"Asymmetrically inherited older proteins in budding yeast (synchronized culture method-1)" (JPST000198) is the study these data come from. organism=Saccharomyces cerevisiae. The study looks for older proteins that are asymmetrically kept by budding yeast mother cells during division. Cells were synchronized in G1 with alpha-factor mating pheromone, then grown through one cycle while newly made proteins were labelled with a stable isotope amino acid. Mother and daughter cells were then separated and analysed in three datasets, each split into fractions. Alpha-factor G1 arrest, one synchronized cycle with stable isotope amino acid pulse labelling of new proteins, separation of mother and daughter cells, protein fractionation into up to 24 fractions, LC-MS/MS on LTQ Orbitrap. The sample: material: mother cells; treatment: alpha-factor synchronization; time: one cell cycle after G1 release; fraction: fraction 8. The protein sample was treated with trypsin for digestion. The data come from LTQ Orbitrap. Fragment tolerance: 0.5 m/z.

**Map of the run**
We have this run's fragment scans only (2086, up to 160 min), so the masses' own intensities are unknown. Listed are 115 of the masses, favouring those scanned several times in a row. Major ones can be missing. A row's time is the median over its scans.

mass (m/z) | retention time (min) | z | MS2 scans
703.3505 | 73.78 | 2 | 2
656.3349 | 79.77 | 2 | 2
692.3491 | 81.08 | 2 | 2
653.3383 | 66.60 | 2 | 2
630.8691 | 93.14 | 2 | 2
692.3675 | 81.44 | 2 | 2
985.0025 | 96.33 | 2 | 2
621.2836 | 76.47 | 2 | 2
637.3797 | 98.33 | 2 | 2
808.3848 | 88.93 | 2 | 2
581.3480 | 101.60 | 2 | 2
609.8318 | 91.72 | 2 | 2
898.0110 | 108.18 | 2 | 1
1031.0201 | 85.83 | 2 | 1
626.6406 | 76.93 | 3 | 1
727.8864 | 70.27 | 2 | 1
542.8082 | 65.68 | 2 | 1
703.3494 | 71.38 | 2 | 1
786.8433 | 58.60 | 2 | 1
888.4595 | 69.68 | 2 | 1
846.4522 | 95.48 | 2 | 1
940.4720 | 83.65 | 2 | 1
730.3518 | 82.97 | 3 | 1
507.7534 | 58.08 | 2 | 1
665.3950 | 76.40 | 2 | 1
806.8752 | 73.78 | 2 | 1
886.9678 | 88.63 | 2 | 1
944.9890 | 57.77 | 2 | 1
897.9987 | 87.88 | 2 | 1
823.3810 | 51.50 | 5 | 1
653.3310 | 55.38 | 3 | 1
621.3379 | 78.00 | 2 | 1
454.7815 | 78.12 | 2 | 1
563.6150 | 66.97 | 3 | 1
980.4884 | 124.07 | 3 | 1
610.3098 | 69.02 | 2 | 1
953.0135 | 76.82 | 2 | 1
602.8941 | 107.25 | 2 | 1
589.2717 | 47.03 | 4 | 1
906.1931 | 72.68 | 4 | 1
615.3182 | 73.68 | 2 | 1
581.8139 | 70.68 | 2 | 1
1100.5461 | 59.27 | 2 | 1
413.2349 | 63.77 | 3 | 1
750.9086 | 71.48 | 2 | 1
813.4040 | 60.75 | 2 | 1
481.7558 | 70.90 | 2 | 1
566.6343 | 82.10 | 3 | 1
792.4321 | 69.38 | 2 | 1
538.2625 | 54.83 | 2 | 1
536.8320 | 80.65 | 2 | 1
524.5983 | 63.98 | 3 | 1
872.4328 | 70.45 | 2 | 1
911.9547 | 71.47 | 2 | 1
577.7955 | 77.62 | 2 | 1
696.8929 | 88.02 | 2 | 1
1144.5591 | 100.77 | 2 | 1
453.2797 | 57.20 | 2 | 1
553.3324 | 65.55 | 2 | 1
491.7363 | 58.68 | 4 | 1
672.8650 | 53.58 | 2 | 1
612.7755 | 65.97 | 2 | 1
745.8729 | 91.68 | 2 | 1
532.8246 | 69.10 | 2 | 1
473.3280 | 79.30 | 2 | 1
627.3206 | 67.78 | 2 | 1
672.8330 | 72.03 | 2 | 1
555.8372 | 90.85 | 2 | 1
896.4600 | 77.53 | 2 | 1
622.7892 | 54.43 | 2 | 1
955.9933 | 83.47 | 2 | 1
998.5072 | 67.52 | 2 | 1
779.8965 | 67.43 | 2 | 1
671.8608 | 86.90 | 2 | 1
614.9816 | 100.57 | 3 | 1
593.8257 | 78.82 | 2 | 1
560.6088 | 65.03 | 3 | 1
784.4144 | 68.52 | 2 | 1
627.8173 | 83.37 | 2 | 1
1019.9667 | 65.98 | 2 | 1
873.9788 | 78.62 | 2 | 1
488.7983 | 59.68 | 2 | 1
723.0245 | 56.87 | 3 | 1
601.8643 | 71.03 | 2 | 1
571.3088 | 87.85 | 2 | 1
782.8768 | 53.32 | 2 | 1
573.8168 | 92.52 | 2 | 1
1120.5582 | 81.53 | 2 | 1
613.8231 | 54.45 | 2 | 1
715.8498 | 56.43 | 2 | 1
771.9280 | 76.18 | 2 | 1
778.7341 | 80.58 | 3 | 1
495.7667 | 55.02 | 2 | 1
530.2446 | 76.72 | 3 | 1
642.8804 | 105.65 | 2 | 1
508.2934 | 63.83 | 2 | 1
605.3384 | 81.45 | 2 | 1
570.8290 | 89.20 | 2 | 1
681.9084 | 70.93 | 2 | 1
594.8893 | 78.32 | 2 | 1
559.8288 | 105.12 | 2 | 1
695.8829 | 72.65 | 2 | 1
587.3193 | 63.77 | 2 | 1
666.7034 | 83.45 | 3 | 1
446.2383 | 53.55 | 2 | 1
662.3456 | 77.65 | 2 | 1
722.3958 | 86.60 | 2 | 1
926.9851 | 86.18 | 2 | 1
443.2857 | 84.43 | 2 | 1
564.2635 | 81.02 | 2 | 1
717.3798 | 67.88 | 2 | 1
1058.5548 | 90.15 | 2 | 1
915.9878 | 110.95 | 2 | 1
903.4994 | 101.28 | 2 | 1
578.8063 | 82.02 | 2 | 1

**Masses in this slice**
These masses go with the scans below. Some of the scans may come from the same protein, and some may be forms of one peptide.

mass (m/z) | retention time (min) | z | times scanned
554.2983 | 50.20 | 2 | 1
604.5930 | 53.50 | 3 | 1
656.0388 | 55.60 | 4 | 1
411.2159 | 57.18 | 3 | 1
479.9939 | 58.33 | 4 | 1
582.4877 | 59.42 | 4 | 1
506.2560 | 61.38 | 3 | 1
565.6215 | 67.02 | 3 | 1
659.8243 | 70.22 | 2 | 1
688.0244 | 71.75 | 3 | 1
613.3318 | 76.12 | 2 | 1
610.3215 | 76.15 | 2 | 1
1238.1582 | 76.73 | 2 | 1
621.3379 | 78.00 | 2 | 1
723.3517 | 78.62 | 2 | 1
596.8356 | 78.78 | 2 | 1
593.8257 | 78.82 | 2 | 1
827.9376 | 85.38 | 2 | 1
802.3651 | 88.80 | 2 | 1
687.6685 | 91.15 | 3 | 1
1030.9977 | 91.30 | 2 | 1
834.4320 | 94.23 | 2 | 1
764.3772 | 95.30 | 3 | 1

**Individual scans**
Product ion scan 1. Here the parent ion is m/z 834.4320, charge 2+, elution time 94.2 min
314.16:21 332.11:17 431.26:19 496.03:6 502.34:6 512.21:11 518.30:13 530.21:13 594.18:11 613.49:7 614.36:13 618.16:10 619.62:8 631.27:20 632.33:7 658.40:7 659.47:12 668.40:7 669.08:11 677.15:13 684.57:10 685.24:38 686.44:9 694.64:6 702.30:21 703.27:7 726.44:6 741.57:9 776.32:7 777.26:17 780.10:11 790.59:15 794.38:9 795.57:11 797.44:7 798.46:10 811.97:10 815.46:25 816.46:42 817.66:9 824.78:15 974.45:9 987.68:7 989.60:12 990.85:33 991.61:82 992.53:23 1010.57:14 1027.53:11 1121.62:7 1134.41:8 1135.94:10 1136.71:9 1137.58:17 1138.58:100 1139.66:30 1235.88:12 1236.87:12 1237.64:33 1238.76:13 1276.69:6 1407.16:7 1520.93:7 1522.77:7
Peaks accounted for: y5 = 658.40, y6 +H = 795.57, y8 +PV = 991.61, y9 +F = 1138.58, y10 +V = 1237.64, y10 2+ = 619.62, y11 2+ +V = 669.08, y12 2+ +D = 726.44, b3 +DTD = 332.11, b4 +V = 431.26, b5 +V = 530.21, b6 +F = 677.15, b9 +PVH = 1010.57, y8-NH3 = 974.45, y9-NH3 = 1121.62, b3-H2O = 314.16, b5-H2O = 512.21, b6-H2O = 659.47, a5 = 502.34, y6-H2O or y13 2+ = 777.26, y9 M+1 = 1139.66, y10 M+1 = 1238.76
Possible peptides:
  DTDVVFPVHFLMNK[Label:13C(6)] | very strong, 99%

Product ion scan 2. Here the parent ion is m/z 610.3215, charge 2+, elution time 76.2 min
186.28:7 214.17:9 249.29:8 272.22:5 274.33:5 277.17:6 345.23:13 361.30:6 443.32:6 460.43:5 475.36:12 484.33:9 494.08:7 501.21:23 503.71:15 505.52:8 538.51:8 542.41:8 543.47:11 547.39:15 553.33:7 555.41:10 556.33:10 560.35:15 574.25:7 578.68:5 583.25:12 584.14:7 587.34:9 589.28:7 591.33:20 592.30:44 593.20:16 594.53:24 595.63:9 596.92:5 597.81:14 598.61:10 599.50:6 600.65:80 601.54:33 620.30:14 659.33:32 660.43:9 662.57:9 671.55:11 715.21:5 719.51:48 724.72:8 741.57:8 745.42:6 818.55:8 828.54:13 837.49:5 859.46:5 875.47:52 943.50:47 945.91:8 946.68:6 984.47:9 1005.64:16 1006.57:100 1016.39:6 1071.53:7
Peaks accounted for: y5 = 505.52, y6 +D = 620.30, y7 +V = 719.51, y8 +V = 818.55, y9 +G = 875.47, y10 +M = 1006.57, y10 2+ = 503.71, y11 2+ +V = 553.33, b2 +NV = 214.17, b3 +M = 345.23, b5 +GV = 501.21, b7 +VD = 715.21, b10 +STL = 1016.39, b5-NH3 = 484.33, b6-NH3 = 583.25
Possible peptides:
  NVMGVVDSTLGK | very strong, 99%

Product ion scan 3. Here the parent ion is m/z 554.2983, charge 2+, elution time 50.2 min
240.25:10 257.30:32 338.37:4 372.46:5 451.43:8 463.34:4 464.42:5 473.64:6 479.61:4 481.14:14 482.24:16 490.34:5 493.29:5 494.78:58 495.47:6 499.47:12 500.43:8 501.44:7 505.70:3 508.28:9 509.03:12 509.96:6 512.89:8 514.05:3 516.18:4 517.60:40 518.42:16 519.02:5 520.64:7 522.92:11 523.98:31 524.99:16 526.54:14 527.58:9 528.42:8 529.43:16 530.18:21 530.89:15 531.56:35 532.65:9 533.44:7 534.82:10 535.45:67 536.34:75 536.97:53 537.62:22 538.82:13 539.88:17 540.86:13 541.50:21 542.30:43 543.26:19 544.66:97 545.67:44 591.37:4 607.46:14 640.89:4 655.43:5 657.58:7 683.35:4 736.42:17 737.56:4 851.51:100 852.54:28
Peaks accounted for: no assignments
Possible peptides: no confident match

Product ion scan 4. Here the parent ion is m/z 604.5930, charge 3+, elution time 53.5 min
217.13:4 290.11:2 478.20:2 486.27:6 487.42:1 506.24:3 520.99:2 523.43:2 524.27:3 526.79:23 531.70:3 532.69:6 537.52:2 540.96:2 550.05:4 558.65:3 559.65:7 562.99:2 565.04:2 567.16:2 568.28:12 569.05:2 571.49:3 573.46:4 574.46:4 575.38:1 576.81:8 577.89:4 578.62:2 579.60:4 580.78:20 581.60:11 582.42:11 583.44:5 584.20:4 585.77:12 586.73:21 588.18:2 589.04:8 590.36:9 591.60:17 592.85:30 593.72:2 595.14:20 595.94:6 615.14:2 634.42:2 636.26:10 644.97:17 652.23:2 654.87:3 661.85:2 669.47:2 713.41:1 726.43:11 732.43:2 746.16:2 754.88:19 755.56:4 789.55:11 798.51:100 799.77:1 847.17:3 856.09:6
Peaks accounted for: y4 = 486.27, y10 2+ = 580.78, y11 2+ +Q = 644.97, y12 2+ +Y = 726.43, y13 2+ +G = 754.88, y14 2+ +S = 798.51, y15 2+ +D = 856.09, b2 +TD = 217.13, b5 +SGY = 524.27, y5-NH3 = 582.42, y14-H2O 2+ = 789.55, b5-H2O = 506.24, y4 M+1 = 487.42, y5-NH3 M+1 = 583.44
Possible peptides:
  TDSGYQSNMDNISSHR | very strong, 99%

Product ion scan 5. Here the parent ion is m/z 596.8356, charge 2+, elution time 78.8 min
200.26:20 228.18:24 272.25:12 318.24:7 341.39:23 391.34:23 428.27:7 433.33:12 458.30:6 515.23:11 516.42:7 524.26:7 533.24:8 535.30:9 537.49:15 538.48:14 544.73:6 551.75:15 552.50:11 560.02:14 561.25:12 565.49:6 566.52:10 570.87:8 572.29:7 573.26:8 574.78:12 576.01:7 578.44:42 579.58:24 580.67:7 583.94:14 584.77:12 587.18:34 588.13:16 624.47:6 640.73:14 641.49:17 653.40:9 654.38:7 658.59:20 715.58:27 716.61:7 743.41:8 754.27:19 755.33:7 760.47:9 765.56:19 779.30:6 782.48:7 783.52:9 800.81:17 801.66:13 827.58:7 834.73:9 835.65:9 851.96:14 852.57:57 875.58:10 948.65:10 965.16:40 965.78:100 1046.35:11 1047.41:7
Peaks accounted for: y7 = 765.56, y8 +S = 852.57, y9 +I = 965.78, b2 +NI = 228.18, b3 +I = 341.39, b4 +S = 428.27, b6 +NV = 641.49, y5-NH3 = 535.30, y9-NH3 = 948.65, b5-H2O = 524.26, b6-NH3 = 624.47, a2 = 200.26
Possible peptides:
  NIISNVLDGNK[Label:13C(6)] | very strong, 99%

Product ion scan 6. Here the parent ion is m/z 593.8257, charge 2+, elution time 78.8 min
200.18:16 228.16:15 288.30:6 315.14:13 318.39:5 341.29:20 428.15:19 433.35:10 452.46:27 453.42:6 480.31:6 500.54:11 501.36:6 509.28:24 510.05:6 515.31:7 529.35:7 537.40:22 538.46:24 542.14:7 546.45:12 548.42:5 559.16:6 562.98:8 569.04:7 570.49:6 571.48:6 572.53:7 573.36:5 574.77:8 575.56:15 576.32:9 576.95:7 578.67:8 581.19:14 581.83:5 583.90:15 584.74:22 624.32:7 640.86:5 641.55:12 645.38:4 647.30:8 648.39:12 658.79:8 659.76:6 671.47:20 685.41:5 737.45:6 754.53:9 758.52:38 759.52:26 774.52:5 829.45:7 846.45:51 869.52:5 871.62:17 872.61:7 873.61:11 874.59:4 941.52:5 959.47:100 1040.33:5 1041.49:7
Compared with scan 5, the neutral mass is about 6.02 Da lighter. The peaks in common include that scan's b2, b3, b4 and b6. Shifted by that mass: that scan's y8 to 846.45, y9 to 959.47.
Peaks accounted for: y3 +GNK = 318.39, y4 +D = 433.35, y5 +L = 546.45, y6 +V = 645.38, y8 +SN = 846.45, y9 +I = 959.47, y9 2+ = 480.31, b2 +NI = 228.16, b3 +I = 341.29, b4 +S = 428.15, b6 +NV = 641.55, b7 +L = 754.53, b8 +D = 869.52, y5-NH3 = 529.35, y8-NH3 = 829.45, y9-H2O = 941.52, b6-NH3 = 624.32, b7-NH3 = 737.45, a2 = 200.18, parent-H2O 2+ = 584.74
Possible peptides:
  NIISNVLDGNK | very strong, 99%

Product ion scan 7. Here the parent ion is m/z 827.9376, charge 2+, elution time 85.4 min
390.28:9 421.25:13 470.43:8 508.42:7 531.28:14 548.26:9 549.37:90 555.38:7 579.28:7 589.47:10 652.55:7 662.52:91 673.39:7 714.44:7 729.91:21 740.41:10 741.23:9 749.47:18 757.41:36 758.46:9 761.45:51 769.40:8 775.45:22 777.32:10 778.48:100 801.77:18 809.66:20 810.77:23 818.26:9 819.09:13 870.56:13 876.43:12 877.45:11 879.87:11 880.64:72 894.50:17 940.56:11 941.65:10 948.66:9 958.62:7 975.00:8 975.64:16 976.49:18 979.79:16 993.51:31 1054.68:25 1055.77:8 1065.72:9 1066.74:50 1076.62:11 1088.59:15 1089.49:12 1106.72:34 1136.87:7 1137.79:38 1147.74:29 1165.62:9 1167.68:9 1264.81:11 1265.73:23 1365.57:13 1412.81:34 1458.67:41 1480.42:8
Peaks accounted for: y4 = 555.38, y7 +LVI = 880.64, y8 +V = 979.79, y9 +S = 1066.74, y10 +A = 1137.79, y11 +Q = 1265.73, y12 +F = 1412.81, b3 +NQF = 390.28, b5 +QA = 589.47, b7 +SV = 775.45, y6-H2O = 749.47, b7-H2O = 757.41, b8-H2O = 870.56, parent-H2O 2+ = 819.09
Possible peptides:
  NQFQASVLVIQMDR[Label:13C(6)] | very strong, 99%

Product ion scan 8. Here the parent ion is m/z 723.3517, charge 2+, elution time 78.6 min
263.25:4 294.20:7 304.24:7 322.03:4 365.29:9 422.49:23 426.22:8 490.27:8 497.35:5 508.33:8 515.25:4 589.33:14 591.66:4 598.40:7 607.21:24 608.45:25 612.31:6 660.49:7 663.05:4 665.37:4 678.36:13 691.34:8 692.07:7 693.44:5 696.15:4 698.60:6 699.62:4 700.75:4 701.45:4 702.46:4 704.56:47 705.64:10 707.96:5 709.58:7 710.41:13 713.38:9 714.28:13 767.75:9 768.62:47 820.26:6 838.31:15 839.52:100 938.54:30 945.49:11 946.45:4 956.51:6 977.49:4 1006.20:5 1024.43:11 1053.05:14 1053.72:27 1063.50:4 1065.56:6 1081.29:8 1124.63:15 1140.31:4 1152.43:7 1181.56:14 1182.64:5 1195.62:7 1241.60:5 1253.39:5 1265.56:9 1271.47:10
Peaks accounted for: y3 +ALR[Label:13C(6)] = 365.29, y4 +G = 422.49, y5 +W = 608.45, y6 +C[Carbamidomethyl] = 768.62, y7 +A = 839.52, y8 +V = 938.54, y9 +D = 1053.72, y10 +A = 1124.63, y11 +A = 1195.62, y11 2+ = 598.40, b3 +YSA = 322.03, b5 +AD = 508.33, b6 +V = 607.21, b7 +A = 678.36, b8 +C[Carbamidomethyl] = 838.31, b9 +W = 1024.43, b11 +GA = 1152.43, b12 +L = 1265.56, b3-H2O = 304.24, b5-H2O = 490.27, b6-H2O = 589.33, b7-H2O = 660.49, b8-H2O = 820.26, b10-H2O = 1063.50, parent-H2O 2+ = 714.28
Possible peptides:
  YSAADVAC[Carbamidomethyl]WGALR[Label:13C(6)] | very strong, 99%

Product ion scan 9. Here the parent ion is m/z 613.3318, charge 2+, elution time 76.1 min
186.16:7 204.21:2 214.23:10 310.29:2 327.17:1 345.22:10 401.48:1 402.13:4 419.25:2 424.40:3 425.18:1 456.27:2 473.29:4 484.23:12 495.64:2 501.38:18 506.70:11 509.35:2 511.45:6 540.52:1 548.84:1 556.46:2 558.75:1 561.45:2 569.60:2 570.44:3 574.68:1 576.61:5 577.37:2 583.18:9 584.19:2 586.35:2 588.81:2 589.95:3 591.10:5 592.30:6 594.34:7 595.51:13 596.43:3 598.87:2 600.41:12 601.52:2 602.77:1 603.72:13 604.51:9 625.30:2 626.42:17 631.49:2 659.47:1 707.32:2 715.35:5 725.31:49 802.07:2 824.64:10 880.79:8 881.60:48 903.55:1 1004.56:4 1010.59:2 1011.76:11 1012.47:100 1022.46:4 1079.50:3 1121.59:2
Compared with scan 2, the neutral mass is about 6.02 Da heavier. Recurring here: that scan's b2, b3, b5 and b7. Moved by the same mass: scan 2's y5 to 511.45, y6 to 626.42, y7 to 725.31, y8 to 824.64, y9 to 881.60.
Peaks accounted for: y4 = 424.40, y5 +S = 511.45, y6 +D = 626.42, y7 +V = 725.31, y8 +V = 824.64, y9 +G = 881.60, y10 +M = 1012.47, y10 2+ = 506.70, y11 2+ +V = 556.46, b2 +NV = 214.23, b3 +M = 345.22, b4 +G = 402.13, b5 +V = 501.38, b6 +V = 600.41, b7 +D = 715.35, b9 +ST = 903.55, b5-NH3 = 484.23, a2 = 186.16, a5 = 473.29, b6 M+1 = 601.52
Possible peptides:
  NVMGVVDSTLGK[Label:13C(6)] | very strong, 99%

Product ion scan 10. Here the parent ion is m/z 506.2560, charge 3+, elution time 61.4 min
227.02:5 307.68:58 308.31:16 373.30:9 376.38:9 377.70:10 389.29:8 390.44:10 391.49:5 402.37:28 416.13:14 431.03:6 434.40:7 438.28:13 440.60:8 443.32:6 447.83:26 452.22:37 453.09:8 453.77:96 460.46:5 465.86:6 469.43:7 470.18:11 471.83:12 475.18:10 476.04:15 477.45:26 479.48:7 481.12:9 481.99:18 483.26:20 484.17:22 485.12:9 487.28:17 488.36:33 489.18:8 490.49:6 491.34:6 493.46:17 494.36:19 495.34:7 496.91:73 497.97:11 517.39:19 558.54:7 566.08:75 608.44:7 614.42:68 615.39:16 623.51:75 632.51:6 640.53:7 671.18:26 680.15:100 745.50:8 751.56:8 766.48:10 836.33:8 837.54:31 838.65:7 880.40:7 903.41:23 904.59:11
Peaks accounted for: y3 +LNR = 402.37, y4 +D = 517.39, y5 +P = 614.42, y5 2+ = 307.68, y6 +H = 751.56, y6 2+ = 376.38, y7 +E = 880.40, y9 2+ +HL = 566.08, y10 2+ +D = 623.51, y10 3+ = 416.13, y11 2+ +L = 680.15, y11 3+ = 453.77, y12 3+ +A = 477.45, b7 = 766.48, b8 +H = 903.41, b8 2+ = 452.22, b10 2+ +PD = 558.54, b8-H2O 2+ = 443.32, y5 M+1 = 615.39, b8 M+1 = 904.59
Possible peptides:
  SALDHLEHPDLNR | very strong, 99%

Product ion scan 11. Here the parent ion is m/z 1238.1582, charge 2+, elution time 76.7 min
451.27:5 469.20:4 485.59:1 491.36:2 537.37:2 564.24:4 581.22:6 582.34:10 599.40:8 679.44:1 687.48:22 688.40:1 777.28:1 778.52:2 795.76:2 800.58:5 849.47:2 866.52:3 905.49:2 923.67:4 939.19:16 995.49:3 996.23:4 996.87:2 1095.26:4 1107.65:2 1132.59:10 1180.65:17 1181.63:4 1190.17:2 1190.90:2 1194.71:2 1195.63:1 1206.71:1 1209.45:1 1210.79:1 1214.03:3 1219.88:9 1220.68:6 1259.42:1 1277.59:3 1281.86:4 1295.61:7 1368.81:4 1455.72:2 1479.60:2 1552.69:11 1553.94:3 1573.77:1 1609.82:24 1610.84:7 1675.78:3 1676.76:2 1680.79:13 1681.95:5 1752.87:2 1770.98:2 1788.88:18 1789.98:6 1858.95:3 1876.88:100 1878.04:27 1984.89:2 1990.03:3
Peaks accounted for: y7 = 687.48, y8 +I = 800.58, y12 = 1180.65, y13 +T = 1281.86, y14 +S = 1368.81, y16 +PS = 1552.69, y17 +G = 1609.82, y18 +A = 1680.79, y20 +PV = 1876.88, y20 2+ = 939.19, y21 +I = 1990.03, y21 2+ = 995.49, y24 2+ +GAA = 1095.26, b7 = 599.40, b10 +PVA = 866.52, b11 +G = 923.67, b13 +PS = 1107.65, b14 +S = 1194.71, b15 +T = 1295.61, b17 +PS = 1479.60, b19 +PV = 1675.78, b20 +I = 1788.88, y20-H2O = 1858.95, b6-NH3 = 469.20, b7-H2O = 581.22, b7-NH3 = 582.34, b10-NH3 = 849.47, b11-H2O = 905.49, b15-H2O = 1277.59, b20-H2O = 1770.98, y7 M+1 = 688.40, y12 M+1 = 1181.63, b14 M+1 = 1195.63, y17 M+1 = 1610.84, b19 M+1 = 1676.76, y18 M+1 = 1681.95, b20 M+1 = 1789.98, y20 M+1 = 1878.04
Possible peptides:
  NATGAAIPVAGPSSTPSPVIPVADASK | very strong, 99%

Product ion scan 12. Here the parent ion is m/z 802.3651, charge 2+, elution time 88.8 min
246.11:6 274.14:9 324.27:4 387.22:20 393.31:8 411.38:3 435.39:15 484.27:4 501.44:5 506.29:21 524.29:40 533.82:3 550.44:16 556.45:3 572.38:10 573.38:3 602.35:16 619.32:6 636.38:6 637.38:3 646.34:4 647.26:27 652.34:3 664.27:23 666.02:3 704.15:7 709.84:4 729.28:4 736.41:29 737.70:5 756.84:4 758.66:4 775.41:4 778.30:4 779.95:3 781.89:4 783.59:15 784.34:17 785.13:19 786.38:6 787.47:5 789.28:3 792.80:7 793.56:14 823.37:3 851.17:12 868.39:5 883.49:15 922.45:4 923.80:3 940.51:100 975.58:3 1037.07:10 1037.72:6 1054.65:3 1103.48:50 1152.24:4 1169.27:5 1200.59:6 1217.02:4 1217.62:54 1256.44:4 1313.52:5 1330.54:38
Peaks accounted for: y4 = 435.39, y5 +D = 550.44, y6 +W = 736.41, y7 +F = 883.49, y8 +G = 940.51, y9 +Y = 1103.48, y10 +N = 1217.62, y11 +L = 1330.54, y11 2+ = 666.02, b2 +C[Carbamidomethyl]L = 274.14, b3 +L = 387.22, b4 +N = 501.44, b5 +Y = 664.27, b7 +GF = 868.39, b8 +W = 1054.65, b10 +DS = 1256.44, y8-H2O = 922.45, y10-NH3 = 1200.59, b4-NH3 = 484.27, b5-H2O = 646.34, b5-NH3 = 647.26, a2 = 246.11, a5 = 636.38, parent-H2O 2+ = 793.56
Possible peptides:
  C[Carbamidomethyl]LLNYGFWDSSNK | very strong, 99%

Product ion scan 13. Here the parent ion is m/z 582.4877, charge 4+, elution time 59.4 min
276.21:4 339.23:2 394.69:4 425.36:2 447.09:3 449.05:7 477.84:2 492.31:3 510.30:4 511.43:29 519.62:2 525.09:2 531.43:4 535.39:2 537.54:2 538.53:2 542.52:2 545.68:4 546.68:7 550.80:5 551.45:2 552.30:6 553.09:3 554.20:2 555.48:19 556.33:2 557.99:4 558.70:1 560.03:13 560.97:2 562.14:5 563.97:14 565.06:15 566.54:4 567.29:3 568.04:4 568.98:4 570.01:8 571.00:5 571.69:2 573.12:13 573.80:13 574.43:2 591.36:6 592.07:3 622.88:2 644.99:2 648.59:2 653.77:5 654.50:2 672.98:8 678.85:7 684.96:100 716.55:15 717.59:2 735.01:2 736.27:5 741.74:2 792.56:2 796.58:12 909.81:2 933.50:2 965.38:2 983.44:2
Peaks accounted for: y3 +YSR = 425.36, y4 +H = 562.14, y9 2+ = 511.43, y10 2+ +C[Carbamidomethyl] = 591.36, y11 2+ +Y = 672.98, y12 2+ +S = 716.55, y13 2+ +C[Carbamidomethyl] = 796.58, y17 3+ = 684.96, b2 +DC[Carbamidomethyl] = 276.21, b4 +PH = 510.30, b6 +II = 736.27, b9 2+ +C[Carbamidomethyl]SY = 573.80, b10 2+ +C[Carbamidomethyl] = 653.77, b8-H2O = 965.38, b9-H2O 2+ = 565.06
Possible peptides:
  DC[Carbamidomethyl]PHIIC[Carbamidomethyl]SYC[Carbamidomethyl]GATDDHYSR | very strong, 99%

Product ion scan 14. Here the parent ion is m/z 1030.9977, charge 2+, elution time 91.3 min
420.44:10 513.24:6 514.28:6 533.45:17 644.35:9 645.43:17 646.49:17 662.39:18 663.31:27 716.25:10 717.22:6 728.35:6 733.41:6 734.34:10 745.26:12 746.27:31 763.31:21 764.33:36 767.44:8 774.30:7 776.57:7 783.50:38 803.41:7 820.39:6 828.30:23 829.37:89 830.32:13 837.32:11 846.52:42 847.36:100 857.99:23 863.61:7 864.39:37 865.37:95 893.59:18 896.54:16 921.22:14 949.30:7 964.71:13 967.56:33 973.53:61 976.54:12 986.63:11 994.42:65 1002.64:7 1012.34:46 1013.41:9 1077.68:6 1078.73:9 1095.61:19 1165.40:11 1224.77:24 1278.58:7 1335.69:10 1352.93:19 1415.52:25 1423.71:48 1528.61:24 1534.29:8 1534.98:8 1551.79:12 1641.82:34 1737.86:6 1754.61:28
Peaks accounted for: y3 +LC[Carbamidomethyl]K = 420.44, y4 +L = 533.45, y6 +HL = 783.50, y7 +I = 896.54, y8 +A = 967.56, y9 +Q = 1095.61, y10 +E = 1224.77, y11 +Q = 1352.93, y12 +A = 1423.71, y13 +Q = 1551.79, y13 2+ = 776.57, y14 2+ +Y = 857.99, y15 2+ +A = 893.59, y16 2+ +C[Carbamidomethyl] = 973.53, b7 = 837.32, b10 +EQA = 1165.40, b11 +I = 1278.58, b12 +H = 1415.52, b13 +L = 1528.61, b14 +L = 1641.82, b15 +L = 1754.61, y9-H2O = 1077.68, y9-NH3 = 1078.73, y11-NH3 = 1335.69, y13-NH3 = 1534.98, y13-H2O 2+ = 767.44, y16-H2O 2+ = 964.71, b7-NH3 = 820.39, b8-NH3 = 949.30, b15-NH3 = 1737.86
Possible peptides:
  DC[Carbamidomethyl]AYQAQEQAIHLLLC[Carbamidomethyl]K | very strong, 99%

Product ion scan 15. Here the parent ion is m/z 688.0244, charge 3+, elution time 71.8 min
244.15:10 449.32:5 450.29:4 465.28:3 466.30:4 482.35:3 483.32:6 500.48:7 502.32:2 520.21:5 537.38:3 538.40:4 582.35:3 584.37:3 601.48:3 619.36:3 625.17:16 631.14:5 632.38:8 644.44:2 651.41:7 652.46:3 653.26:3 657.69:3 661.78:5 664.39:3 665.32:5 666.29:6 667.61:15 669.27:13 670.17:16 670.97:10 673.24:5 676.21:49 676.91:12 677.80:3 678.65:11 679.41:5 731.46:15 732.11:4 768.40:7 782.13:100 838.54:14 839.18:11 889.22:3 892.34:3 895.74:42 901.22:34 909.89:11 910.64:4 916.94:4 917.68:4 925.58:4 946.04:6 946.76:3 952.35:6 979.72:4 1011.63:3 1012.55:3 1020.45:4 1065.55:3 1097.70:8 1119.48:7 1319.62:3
Peaks accounted for: y2 +PK = 244.15, y11 2+ = 632.38, y14 2+ +TVV = 782.13, y15 2+ +I = 838.54, y16 2+ +N = 895.74, y17 2+ +T = 946.04, b10 = 1011.63, b12 2+ +II = 619.36, b17 2+ = 909.89, y17-H2O 3+ = 625.17, b5-NH3 = 483.32, b17-H2O 2+ = 901.22, y13 2+ or b14 2+ = 731.46
Possible peptides:
  NGTNITVVPDIISHNQDPK | very strong, 99%

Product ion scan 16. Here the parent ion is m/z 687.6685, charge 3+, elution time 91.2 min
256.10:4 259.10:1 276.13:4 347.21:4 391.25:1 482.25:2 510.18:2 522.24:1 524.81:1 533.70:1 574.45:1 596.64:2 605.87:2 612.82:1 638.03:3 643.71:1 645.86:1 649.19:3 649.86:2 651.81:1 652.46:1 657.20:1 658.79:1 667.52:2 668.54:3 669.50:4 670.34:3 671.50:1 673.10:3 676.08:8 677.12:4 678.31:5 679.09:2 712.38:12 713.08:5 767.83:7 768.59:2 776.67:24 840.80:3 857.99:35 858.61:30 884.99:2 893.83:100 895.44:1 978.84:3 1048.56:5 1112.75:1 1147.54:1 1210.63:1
Same neutral mass as scan 14, in a different charge state and at about the same time. The peaks in common include that scan's y13 2+, y14 2+ and y15 2+.
Peaks accounted for: y12 2+ = 712.38, y13 2+ +Q = 776.67, y14 2+ +Y = 857.99, y15 2+ +A = 893.83, b2 +DC[Carbamidomethyl] = 276.13, b3 +A = 347.21, b4 +Y = 510.18
Possible peptides:
  DC[Carbamidomethyl]AYQAQEQAIHLLLC[Carbamidomethyl]K | strong, 90%

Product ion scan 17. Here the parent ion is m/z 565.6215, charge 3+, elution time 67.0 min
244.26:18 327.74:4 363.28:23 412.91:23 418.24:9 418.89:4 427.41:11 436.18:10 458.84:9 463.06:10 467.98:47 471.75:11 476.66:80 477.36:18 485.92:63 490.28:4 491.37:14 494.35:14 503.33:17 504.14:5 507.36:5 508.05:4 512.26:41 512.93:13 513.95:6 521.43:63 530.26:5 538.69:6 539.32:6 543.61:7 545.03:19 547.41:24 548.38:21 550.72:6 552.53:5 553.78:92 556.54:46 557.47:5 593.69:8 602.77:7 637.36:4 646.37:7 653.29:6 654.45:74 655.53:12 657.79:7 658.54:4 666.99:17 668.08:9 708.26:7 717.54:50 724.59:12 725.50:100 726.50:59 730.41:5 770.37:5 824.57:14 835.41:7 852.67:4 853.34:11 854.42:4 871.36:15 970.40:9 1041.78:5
Peaks accounted for: y3 +LPK[Label:13C(6)] = 363.28, y4 +Q = 491.37, y5 +Y = 654.45, y5 2+ = 327.74, y6 +A = 725.50, y7 +V = 824.57, y7 2+ = 412.91, b6 = 770.37, b7 +T = 871.36, b7 2+ = 436.18, b8 +V = 970.40, b8 2+ = 485.92, b9 2+ +A = 521.43, b10 2+ +Y = 602.77, b11 2+ +Q = 666.99, y5-NH3 = 637.36, b7-H2O 2+ = 427.41, b11-H2O 2+ = 657.79, b9-H2O 2+ or a4 = 512.26, y5 M+1 = 655.53, y6 M+1 = 726.50
Possible peptides:
  EHWSETTVAYQLPK[Label:13C(6)] | very strong, 99%

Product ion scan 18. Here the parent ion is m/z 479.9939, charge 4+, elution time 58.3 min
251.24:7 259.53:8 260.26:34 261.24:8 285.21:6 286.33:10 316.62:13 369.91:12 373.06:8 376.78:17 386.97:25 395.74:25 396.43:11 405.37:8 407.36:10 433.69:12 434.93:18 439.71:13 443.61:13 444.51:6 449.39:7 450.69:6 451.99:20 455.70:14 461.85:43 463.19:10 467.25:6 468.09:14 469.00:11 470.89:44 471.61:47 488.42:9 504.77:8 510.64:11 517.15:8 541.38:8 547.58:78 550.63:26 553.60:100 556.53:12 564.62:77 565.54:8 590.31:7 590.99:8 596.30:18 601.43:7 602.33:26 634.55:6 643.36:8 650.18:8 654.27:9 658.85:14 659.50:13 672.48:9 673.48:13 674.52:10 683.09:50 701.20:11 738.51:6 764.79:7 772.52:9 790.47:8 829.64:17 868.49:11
Peaks accounted for: y2 +IK = 260.26, y4 +VE = 488.42, y5 +I = 601.43, y6 +H = 738.51, y6 2+ = 369.91, y9 2+ +PYE = 564.62, y9 3+ = 376.78, y11 2+ +GT = 643.36, y12 2+ +D = 701.20, b2 +IH = 251.24, b4 +EH = 517.15, b5 2+ +D = 316.62, b7 +GT = 790.47, b7 2+ = 395.74, b10 2+ +PYE = 590.31, b11 2+ +H = 658.85, b13 2+ +IV = 764.79, b14 2+ +E = 829.64, b14 3+ = 553.60
Possible peptides:
  IHEHDGTPYEHIVEIK | very strong, 99%

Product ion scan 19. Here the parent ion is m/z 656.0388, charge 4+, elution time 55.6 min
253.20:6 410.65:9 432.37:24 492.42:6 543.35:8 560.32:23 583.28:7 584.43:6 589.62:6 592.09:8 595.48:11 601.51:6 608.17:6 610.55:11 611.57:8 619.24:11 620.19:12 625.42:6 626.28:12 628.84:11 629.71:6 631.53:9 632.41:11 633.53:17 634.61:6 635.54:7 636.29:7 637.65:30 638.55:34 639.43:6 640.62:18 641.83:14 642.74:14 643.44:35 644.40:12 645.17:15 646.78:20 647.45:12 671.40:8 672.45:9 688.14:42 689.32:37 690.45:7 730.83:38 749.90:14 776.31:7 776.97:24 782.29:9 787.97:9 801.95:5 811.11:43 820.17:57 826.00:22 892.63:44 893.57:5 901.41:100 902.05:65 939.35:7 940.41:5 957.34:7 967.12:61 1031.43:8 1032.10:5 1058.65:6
Peaks accounted for: y4 = 432.37, y5 +Q = 560.32, y7 2+ +ME = 410.65, y8 2+ +Y = 492.42, b12 2+ = 646.78, b15 2+ +DGS = 776.31, b17 2+ +SY = 901.41, b18 2+ +M = 967.12, b18 3+ = 645.17, b19 2+ +E = 1031.43, b19 3+ = 688.14, b20 3+ +Q = 730.83, b21 3+ +G = 749.90, b22 3+ +N = 787.97, y5-NH3 = 543.35, y6-H2O = 671.40, b16-H2O 2+ = 811.11, b17-H2O 2+ = 892.63, b16 2+ or y7 = 820.17
Possible peptides:
  FESSINTHPHAADGSSYMEQGNNK | very strong, 99%

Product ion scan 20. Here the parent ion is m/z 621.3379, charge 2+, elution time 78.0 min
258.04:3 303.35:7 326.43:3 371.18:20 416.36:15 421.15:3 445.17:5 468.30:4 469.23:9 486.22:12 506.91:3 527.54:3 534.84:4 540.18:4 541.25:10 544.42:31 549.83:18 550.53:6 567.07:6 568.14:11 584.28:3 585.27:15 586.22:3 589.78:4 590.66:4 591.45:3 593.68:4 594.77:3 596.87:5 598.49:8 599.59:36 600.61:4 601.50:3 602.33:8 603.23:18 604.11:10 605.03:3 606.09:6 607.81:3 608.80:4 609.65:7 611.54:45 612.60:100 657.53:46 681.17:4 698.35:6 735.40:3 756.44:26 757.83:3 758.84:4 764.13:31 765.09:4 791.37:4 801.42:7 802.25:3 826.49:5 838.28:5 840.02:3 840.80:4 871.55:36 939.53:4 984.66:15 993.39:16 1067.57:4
Peaks accounted for: y2 +QR = 303.35, y3 +L = 416.36, y4 +Q = 544.42, y5 +L = 657.53, y6 +V = 756.44, y7 +D = 871.55, y8 +L = 984.66, y9 2+ +P = 541.25, b3 +C[Carbamidomethyl]PL = 371.18, b4 +D = 486.22, b5 +V = 585.27, b6 +L = 698.35, b7 +Q = 826.49, b8 +L = 939.53, b9 +Q = 1067.57, b4-H2O = 468.30, b4-NH3 = 469.23, parent-H2O 2+ = 612.60, b5 M+1 = 586.22
Possible peptides:
  C[Carbamidomethyl]PLDVLQLQR | very strong, 99%

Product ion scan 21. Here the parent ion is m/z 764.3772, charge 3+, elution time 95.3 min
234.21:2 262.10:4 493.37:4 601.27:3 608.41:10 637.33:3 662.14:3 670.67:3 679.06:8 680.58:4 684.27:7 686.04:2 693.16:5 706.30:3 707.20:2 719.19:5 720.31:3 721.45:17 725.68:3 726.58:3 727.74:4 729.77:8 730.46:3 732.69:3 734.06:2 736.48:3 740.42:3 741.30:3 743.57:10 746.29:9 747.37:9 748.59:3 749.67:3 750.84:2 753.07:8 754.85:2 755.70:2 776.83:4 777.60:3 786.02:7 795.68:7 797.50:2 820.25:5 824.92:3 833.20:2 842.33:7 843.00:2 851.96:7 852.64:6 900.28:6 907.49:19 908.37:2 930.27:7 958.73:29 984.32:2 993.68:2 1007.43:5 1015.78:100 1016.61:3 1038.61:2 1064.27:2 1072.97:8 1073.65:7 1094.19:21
Peaks accounted for: y4 = 493.37, y5 +D = 608.41, y6 +I = 721.45, y8 +SV = 907.49, y12 2+ = 680.58, y13 2+ +V = 729.77, y14 2+ +M = 795.68, y15 2+ +L = 851.96, y17 2+ +GV = 930.27, y18 2+ +G = 958.73, y19 2+ +N = 1015.78, b2 +NF = 262.10, b14 2+ = 736.48, b15 2+ +V = 786.02, a2 = 234.21, y8 M+1 = 908.37
Possible peptides:
  NFNGGVLMVSHDISVIDSVC[Carbamidomethyl]K | very strong, 99%

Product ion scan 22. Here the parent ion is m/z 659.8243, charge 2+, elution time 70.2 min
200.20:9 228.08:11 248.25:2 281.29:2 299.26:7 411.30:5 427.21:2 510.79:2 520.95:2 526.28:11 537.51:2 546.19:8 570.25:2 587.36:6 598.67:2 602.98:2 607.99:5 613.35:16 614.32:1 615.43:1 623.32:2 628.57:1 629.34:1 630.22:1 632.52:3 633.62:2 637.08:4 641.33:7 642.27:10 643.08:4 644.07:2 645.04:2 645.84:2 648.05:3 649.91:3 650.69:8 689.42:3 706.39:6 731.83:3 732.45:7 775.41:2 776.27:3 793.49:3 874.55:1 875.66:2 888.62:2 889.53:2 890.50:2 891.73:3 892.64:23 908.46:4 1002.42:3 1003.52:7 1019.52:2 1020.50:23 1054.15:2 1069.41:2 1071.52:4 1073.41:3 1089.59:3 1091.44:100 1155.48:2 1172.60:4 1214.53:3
Peaks accounted for: y6 = 732.45, y7 +C[Carbamidomethyl] = 892.64, y8 +Q = 1020.50, y9 +A = 1091.44, y9 2+ = 546.19, y10 2+ +I = 602.98, b2 +NI = 228.08, b3 +A = 299.26, b4 +Q = 427.21, b5 +C[Carbamidomethyl] = 587.36, y8-H2O = 1002.42, y8-NH3 = 1003.52, a2 = 200.20, parent-H2O 2+ = 650.69
Possible peptides:
  NIAQC[Carbamidomethyl]LSDYTK[Label:13C(6)] | very strong, 99%

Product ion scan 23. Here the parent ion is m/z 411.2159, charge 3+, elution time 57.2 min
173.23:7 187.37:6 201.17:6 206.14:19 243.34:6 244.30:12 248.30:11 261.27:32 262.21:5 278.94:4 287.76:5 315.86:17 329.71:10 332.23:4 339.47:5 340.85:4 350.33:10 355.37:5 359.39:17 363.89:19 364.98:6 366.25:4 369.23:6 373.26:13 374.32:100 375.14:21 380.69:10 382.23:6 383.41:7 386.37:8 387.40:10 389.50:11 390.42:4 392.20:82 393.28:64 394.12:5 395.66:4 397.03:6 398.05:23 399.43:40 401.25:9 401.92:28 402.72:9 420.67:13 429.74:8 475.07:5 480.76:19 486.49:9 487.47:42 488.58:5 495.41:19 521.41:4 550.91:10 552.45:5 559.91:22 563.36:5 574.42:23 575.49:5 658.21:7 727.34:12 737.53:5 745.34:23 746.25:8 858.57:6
Peaks accounted for: y2 +NK = 261.27, y3 +L = 374.32, y4 +I = 487.47, y5 +S = 574.42, y5 2+ = 287.76, y6 +Y = 737.53, y6 2+ = 369.23, y9 2+ +EHD = 559.91, b4 2+ = 248.30, b5 2+ +Y = 329.71, b6 +S = 745.34, b6 2+ = 373.26, b7 +I = 858.57, b7 2+ = 429.74, y9-H2O 2+ = 550.91, b6-H2O = 727.34, y4 2+ or y2-NH3 = 244.30, b8 2+ or y8-H2O 2+ = 486.49, y8 2+ or b4 = 495.41, y3 M+1 = 375.14, y4 M+1 = 488.58, y5 M+1 = 575.49, b6 M+1 = 746.25
Possible peptides:
  LEHDYSILNK | very strong, 99%

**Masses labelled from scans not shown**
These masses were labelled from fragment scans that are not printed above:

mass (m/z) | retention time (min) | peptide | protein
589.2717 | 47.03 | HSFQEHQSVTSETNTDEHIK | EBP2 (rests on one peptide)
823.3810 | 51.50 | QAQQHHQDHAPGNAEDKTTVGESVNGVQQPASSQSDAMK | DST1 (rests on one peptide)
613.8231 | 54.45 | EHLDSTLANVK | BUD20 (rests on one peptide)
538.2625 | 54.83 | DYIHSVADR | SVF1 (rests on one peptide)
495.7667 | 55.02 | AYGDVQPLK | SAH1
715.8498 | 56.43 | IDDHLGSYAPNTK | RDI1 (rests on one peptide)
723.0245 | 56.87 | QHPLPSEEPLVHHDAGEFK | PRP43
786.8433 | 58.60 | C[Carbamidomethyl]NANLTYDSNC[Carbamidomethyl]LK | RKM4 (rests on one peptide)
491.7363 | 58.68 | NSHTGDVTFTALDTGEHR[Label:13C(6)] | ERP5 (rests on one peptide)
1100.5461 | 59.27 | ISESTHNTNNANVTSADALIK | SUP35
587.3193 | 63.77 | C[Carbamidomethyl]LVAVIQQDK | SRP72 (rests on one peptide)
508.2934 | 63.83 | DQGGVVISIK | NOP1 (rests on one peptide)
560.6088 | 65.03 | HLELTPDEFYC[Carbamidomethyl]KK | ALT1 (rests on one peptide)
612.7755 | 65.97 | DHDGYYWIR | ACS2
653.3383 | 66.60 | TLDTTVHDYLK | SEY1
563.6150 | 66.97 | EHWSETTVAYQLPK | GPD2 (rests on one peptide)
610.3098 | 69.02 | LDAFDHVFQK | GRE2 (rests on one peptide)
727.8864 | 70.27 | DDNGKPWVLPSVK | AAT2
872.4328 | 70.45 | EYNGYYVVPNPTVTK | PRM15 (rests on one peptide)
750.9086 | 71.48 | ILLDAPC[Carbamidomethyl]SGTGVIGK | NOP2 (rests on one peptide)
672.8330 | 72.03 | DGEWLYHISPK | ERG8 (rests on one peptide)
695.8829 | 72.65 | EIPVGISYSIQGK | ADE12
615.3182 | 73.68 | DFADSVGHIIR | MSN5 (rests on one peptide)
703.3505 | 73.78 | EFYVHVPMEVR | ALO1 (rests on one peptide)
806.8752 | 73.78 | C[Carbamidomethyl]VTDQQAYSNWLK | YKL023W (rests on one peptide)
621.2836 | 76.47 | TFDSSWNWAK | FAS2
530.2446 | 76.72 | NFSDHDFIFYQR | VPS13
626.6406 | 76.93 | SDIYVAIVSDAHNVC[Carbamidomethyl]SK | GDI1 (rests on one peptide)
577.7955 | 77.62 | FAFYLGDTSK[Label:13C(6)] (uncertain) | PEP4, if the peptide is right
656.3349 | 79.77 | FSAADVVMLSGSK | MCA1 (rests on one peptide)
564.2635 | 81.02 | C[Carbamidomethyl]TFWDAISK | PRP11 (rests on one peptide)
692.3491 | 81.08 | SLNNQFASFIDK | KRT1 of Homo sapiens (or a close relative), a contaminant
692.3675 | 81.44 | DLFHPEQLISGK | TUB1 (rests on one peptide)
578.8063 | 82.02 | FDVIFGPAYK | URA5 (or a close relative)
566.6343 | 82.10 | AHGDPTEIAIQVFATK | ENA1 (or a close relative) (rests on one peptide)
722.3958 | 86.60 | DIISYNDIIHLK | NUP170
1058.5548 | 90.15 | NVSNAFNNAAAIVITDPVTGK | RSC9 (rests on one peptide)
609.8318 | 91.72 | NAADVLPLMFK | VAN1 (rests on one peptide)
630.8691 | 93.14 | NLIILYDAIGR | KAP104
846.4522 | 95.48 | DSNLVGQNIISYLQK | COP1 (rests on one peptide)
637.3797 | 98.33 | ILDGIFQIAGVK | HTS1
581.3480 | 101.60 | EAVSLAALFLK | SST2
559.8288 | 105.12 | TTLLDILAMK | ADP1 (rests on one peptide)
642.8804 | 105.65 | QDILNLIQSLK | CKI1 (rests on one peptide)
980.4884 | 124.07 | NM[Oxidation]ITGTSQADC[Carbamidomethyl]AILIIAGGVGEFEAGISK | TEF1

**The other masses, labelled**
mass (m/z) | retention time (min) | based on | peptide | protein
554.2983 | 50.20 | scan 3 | not assigned | -
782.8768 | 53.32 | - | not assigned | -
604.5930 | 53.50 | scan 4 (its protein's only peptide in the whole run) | TDSGYQSNMDNISSHR | CTK1 (rests on one peptide)
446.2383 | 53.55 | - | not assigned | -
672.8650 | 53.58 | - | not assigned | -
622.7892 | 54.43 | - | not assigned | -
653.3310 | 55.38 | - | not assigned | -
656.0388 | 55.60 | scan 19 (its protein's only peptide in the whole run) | FESSINTHPHAADGSSYMEQGNNK | SKI6 (rests on one peptide)
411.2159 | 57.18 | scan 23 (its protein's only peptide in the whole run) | LEHDYSILNK | GYP5 (rests on one peptide)
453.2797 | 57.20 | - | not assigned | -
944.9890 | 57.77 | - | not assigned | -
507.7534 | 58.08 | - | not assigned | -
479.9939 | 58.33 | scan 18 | IHEHDGTPYEHIVEIK | TAF2
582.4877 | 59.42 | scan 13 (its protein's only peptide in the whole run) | DC[Carbamidomethyl]PHIIC[Carbamidomethyl]SYC[Carbamidomethyl]GATDDHYSR | AIR2 (rests on one peptide)
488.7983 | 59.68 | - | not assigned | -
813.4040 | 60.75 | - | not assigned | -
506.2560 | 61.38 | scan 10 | SALDHLEHPDLNR | TAF2
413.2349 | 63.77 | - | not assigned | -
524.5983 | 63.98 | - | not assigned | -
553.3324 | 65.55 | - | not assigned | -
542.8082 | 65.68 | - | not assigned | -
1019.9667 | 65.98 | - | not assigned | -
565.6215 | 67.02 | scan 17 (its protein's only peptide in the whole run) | EHWSETTVAYQLPK[Label:13C(6)] | GPD2 (rests on one peptide)
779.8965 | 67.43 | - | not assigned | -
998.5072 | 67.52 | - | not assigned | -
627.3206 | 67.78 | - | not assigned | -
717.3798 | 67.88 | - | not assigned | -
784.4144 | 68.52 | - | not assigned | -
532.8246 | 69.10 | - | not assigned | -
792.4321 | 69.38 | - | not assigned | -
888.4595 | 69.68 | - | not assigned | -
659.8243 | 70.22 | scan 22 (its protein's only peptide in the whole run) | NIAQC[Carbamidomethyl]LSDYTK[Label:13C(6)] | NUP192 (rests on one peptide)
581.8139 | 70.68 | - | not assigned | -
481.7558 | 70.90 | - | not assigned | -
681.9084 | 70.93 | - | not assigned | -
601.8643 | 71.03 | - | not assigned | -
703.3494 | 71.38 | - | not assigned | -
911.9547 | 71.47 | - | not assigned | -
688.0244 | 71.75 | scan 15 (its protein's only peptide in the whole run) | NGTNITVVPDIISHNQDPK | TOS7 (rests on one peptide)
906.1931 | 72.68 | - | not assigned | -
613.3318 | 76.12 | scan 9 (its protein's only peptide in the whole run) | NVMGVVDSTLGK[Label:13C(6)] | OPI1 (rests on one peptide)
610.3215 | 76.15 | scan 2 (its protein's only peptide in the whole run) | NVMGVVDSTLGK | OPI1 (rests on one peptide)
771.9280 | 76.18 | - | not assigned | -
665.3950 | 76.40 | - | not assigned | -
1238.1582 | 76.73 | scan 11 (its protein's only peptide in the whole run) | NATGAAIPVAGPSSTPSPVIPVADASK | NOT3 (rests on one peptide)
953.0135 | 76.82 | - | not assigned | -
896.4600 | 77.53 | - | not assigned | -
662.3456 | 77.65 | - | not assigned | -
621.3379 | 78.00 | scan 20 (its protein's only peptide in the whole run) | C[Carbamidomethyl]PLDVLQLQR | CDC39 (rests on one peptide)
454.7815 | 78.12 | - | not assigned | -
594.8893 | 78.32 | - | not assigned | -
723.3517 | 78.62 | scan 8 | YSAADVAC[Carbamidomethyl]WGALR[Label:13C(6)] | GUS1
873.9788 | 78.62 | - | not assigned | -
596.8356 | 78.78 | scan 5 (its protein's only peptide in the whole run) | NIISNVLDGNK[Label:13C(6)] | LRP1 (rests on one peptide)
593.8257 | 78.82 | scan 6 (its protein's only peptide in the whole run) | NIISNVLDGNK | LRP1 (rests on one peptide)
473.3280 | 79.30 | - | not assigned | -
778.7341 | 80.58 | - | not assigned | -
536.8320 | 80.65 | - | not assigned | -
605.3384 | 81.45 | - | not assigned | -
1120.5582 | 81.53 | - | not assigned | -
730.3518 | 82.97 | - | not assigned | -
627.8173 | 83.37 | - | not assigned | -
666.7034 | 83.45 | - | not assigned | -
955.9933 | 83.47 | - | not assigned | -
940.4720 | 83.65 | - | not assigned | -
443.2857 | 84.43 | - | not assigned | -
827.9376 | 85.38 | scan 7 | NQFQASVLVIQMDR[Label:13C(6)] | TY1B-DR6 (or a close relative)
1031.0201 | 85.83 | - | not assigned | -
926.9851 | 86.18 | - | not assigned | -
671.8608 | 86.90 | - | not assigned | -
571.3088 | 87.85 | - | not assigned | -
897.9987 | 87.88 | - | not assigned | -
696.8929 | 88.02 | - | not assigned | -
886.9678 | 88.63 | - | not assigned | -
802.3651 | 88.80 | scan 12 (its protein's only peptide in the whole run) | C[Carbamidomethyl]LLNYGFWDSSNK | EFM1 (rests on one peptide)
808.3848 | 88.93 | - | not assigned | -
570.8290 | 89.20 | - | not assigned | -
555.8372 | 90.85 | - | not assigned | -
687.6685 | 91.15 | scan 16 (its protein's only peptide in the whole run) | DC[Carbamidomethyl]AYQAQEQAIHLLLC[Carbamidomethyl]K | SSD1 (rests on one peptide)
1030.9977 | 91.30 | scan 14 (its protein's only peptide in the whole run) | DC[Carbamidomethyl]AYQAQEQAIHLLLC[Carbamidomethyl]K | SSD1 (rests on one peptide)
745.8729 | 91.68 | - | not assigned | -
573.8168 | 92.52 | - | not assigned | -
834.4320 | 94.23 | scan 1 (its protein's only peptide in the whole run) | DTDVVFPVHFLMNK[Label:13C(6)] | NUP157 (rests on one peptide)
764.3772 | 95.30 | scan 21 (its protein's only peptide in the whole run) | NFNGGVLMVSHDISVIDSVC[Carbamidomethyl]K | GCN20 (rests on one peptide)
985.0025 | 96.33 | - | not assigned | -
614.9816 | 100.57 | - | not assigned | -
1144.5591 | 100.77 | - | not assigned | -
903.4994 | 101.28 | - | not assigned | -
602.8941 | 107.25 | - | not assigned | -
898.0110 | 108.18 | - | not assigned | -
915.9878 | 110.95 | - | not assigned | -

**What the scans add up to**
- Scans 10 and 18: 2 peptides of Transcription initiation factor TFIID subunit 2 (TAF2, P23255). These scans cover residues 721-733 and 745-760 of its 1407 residues.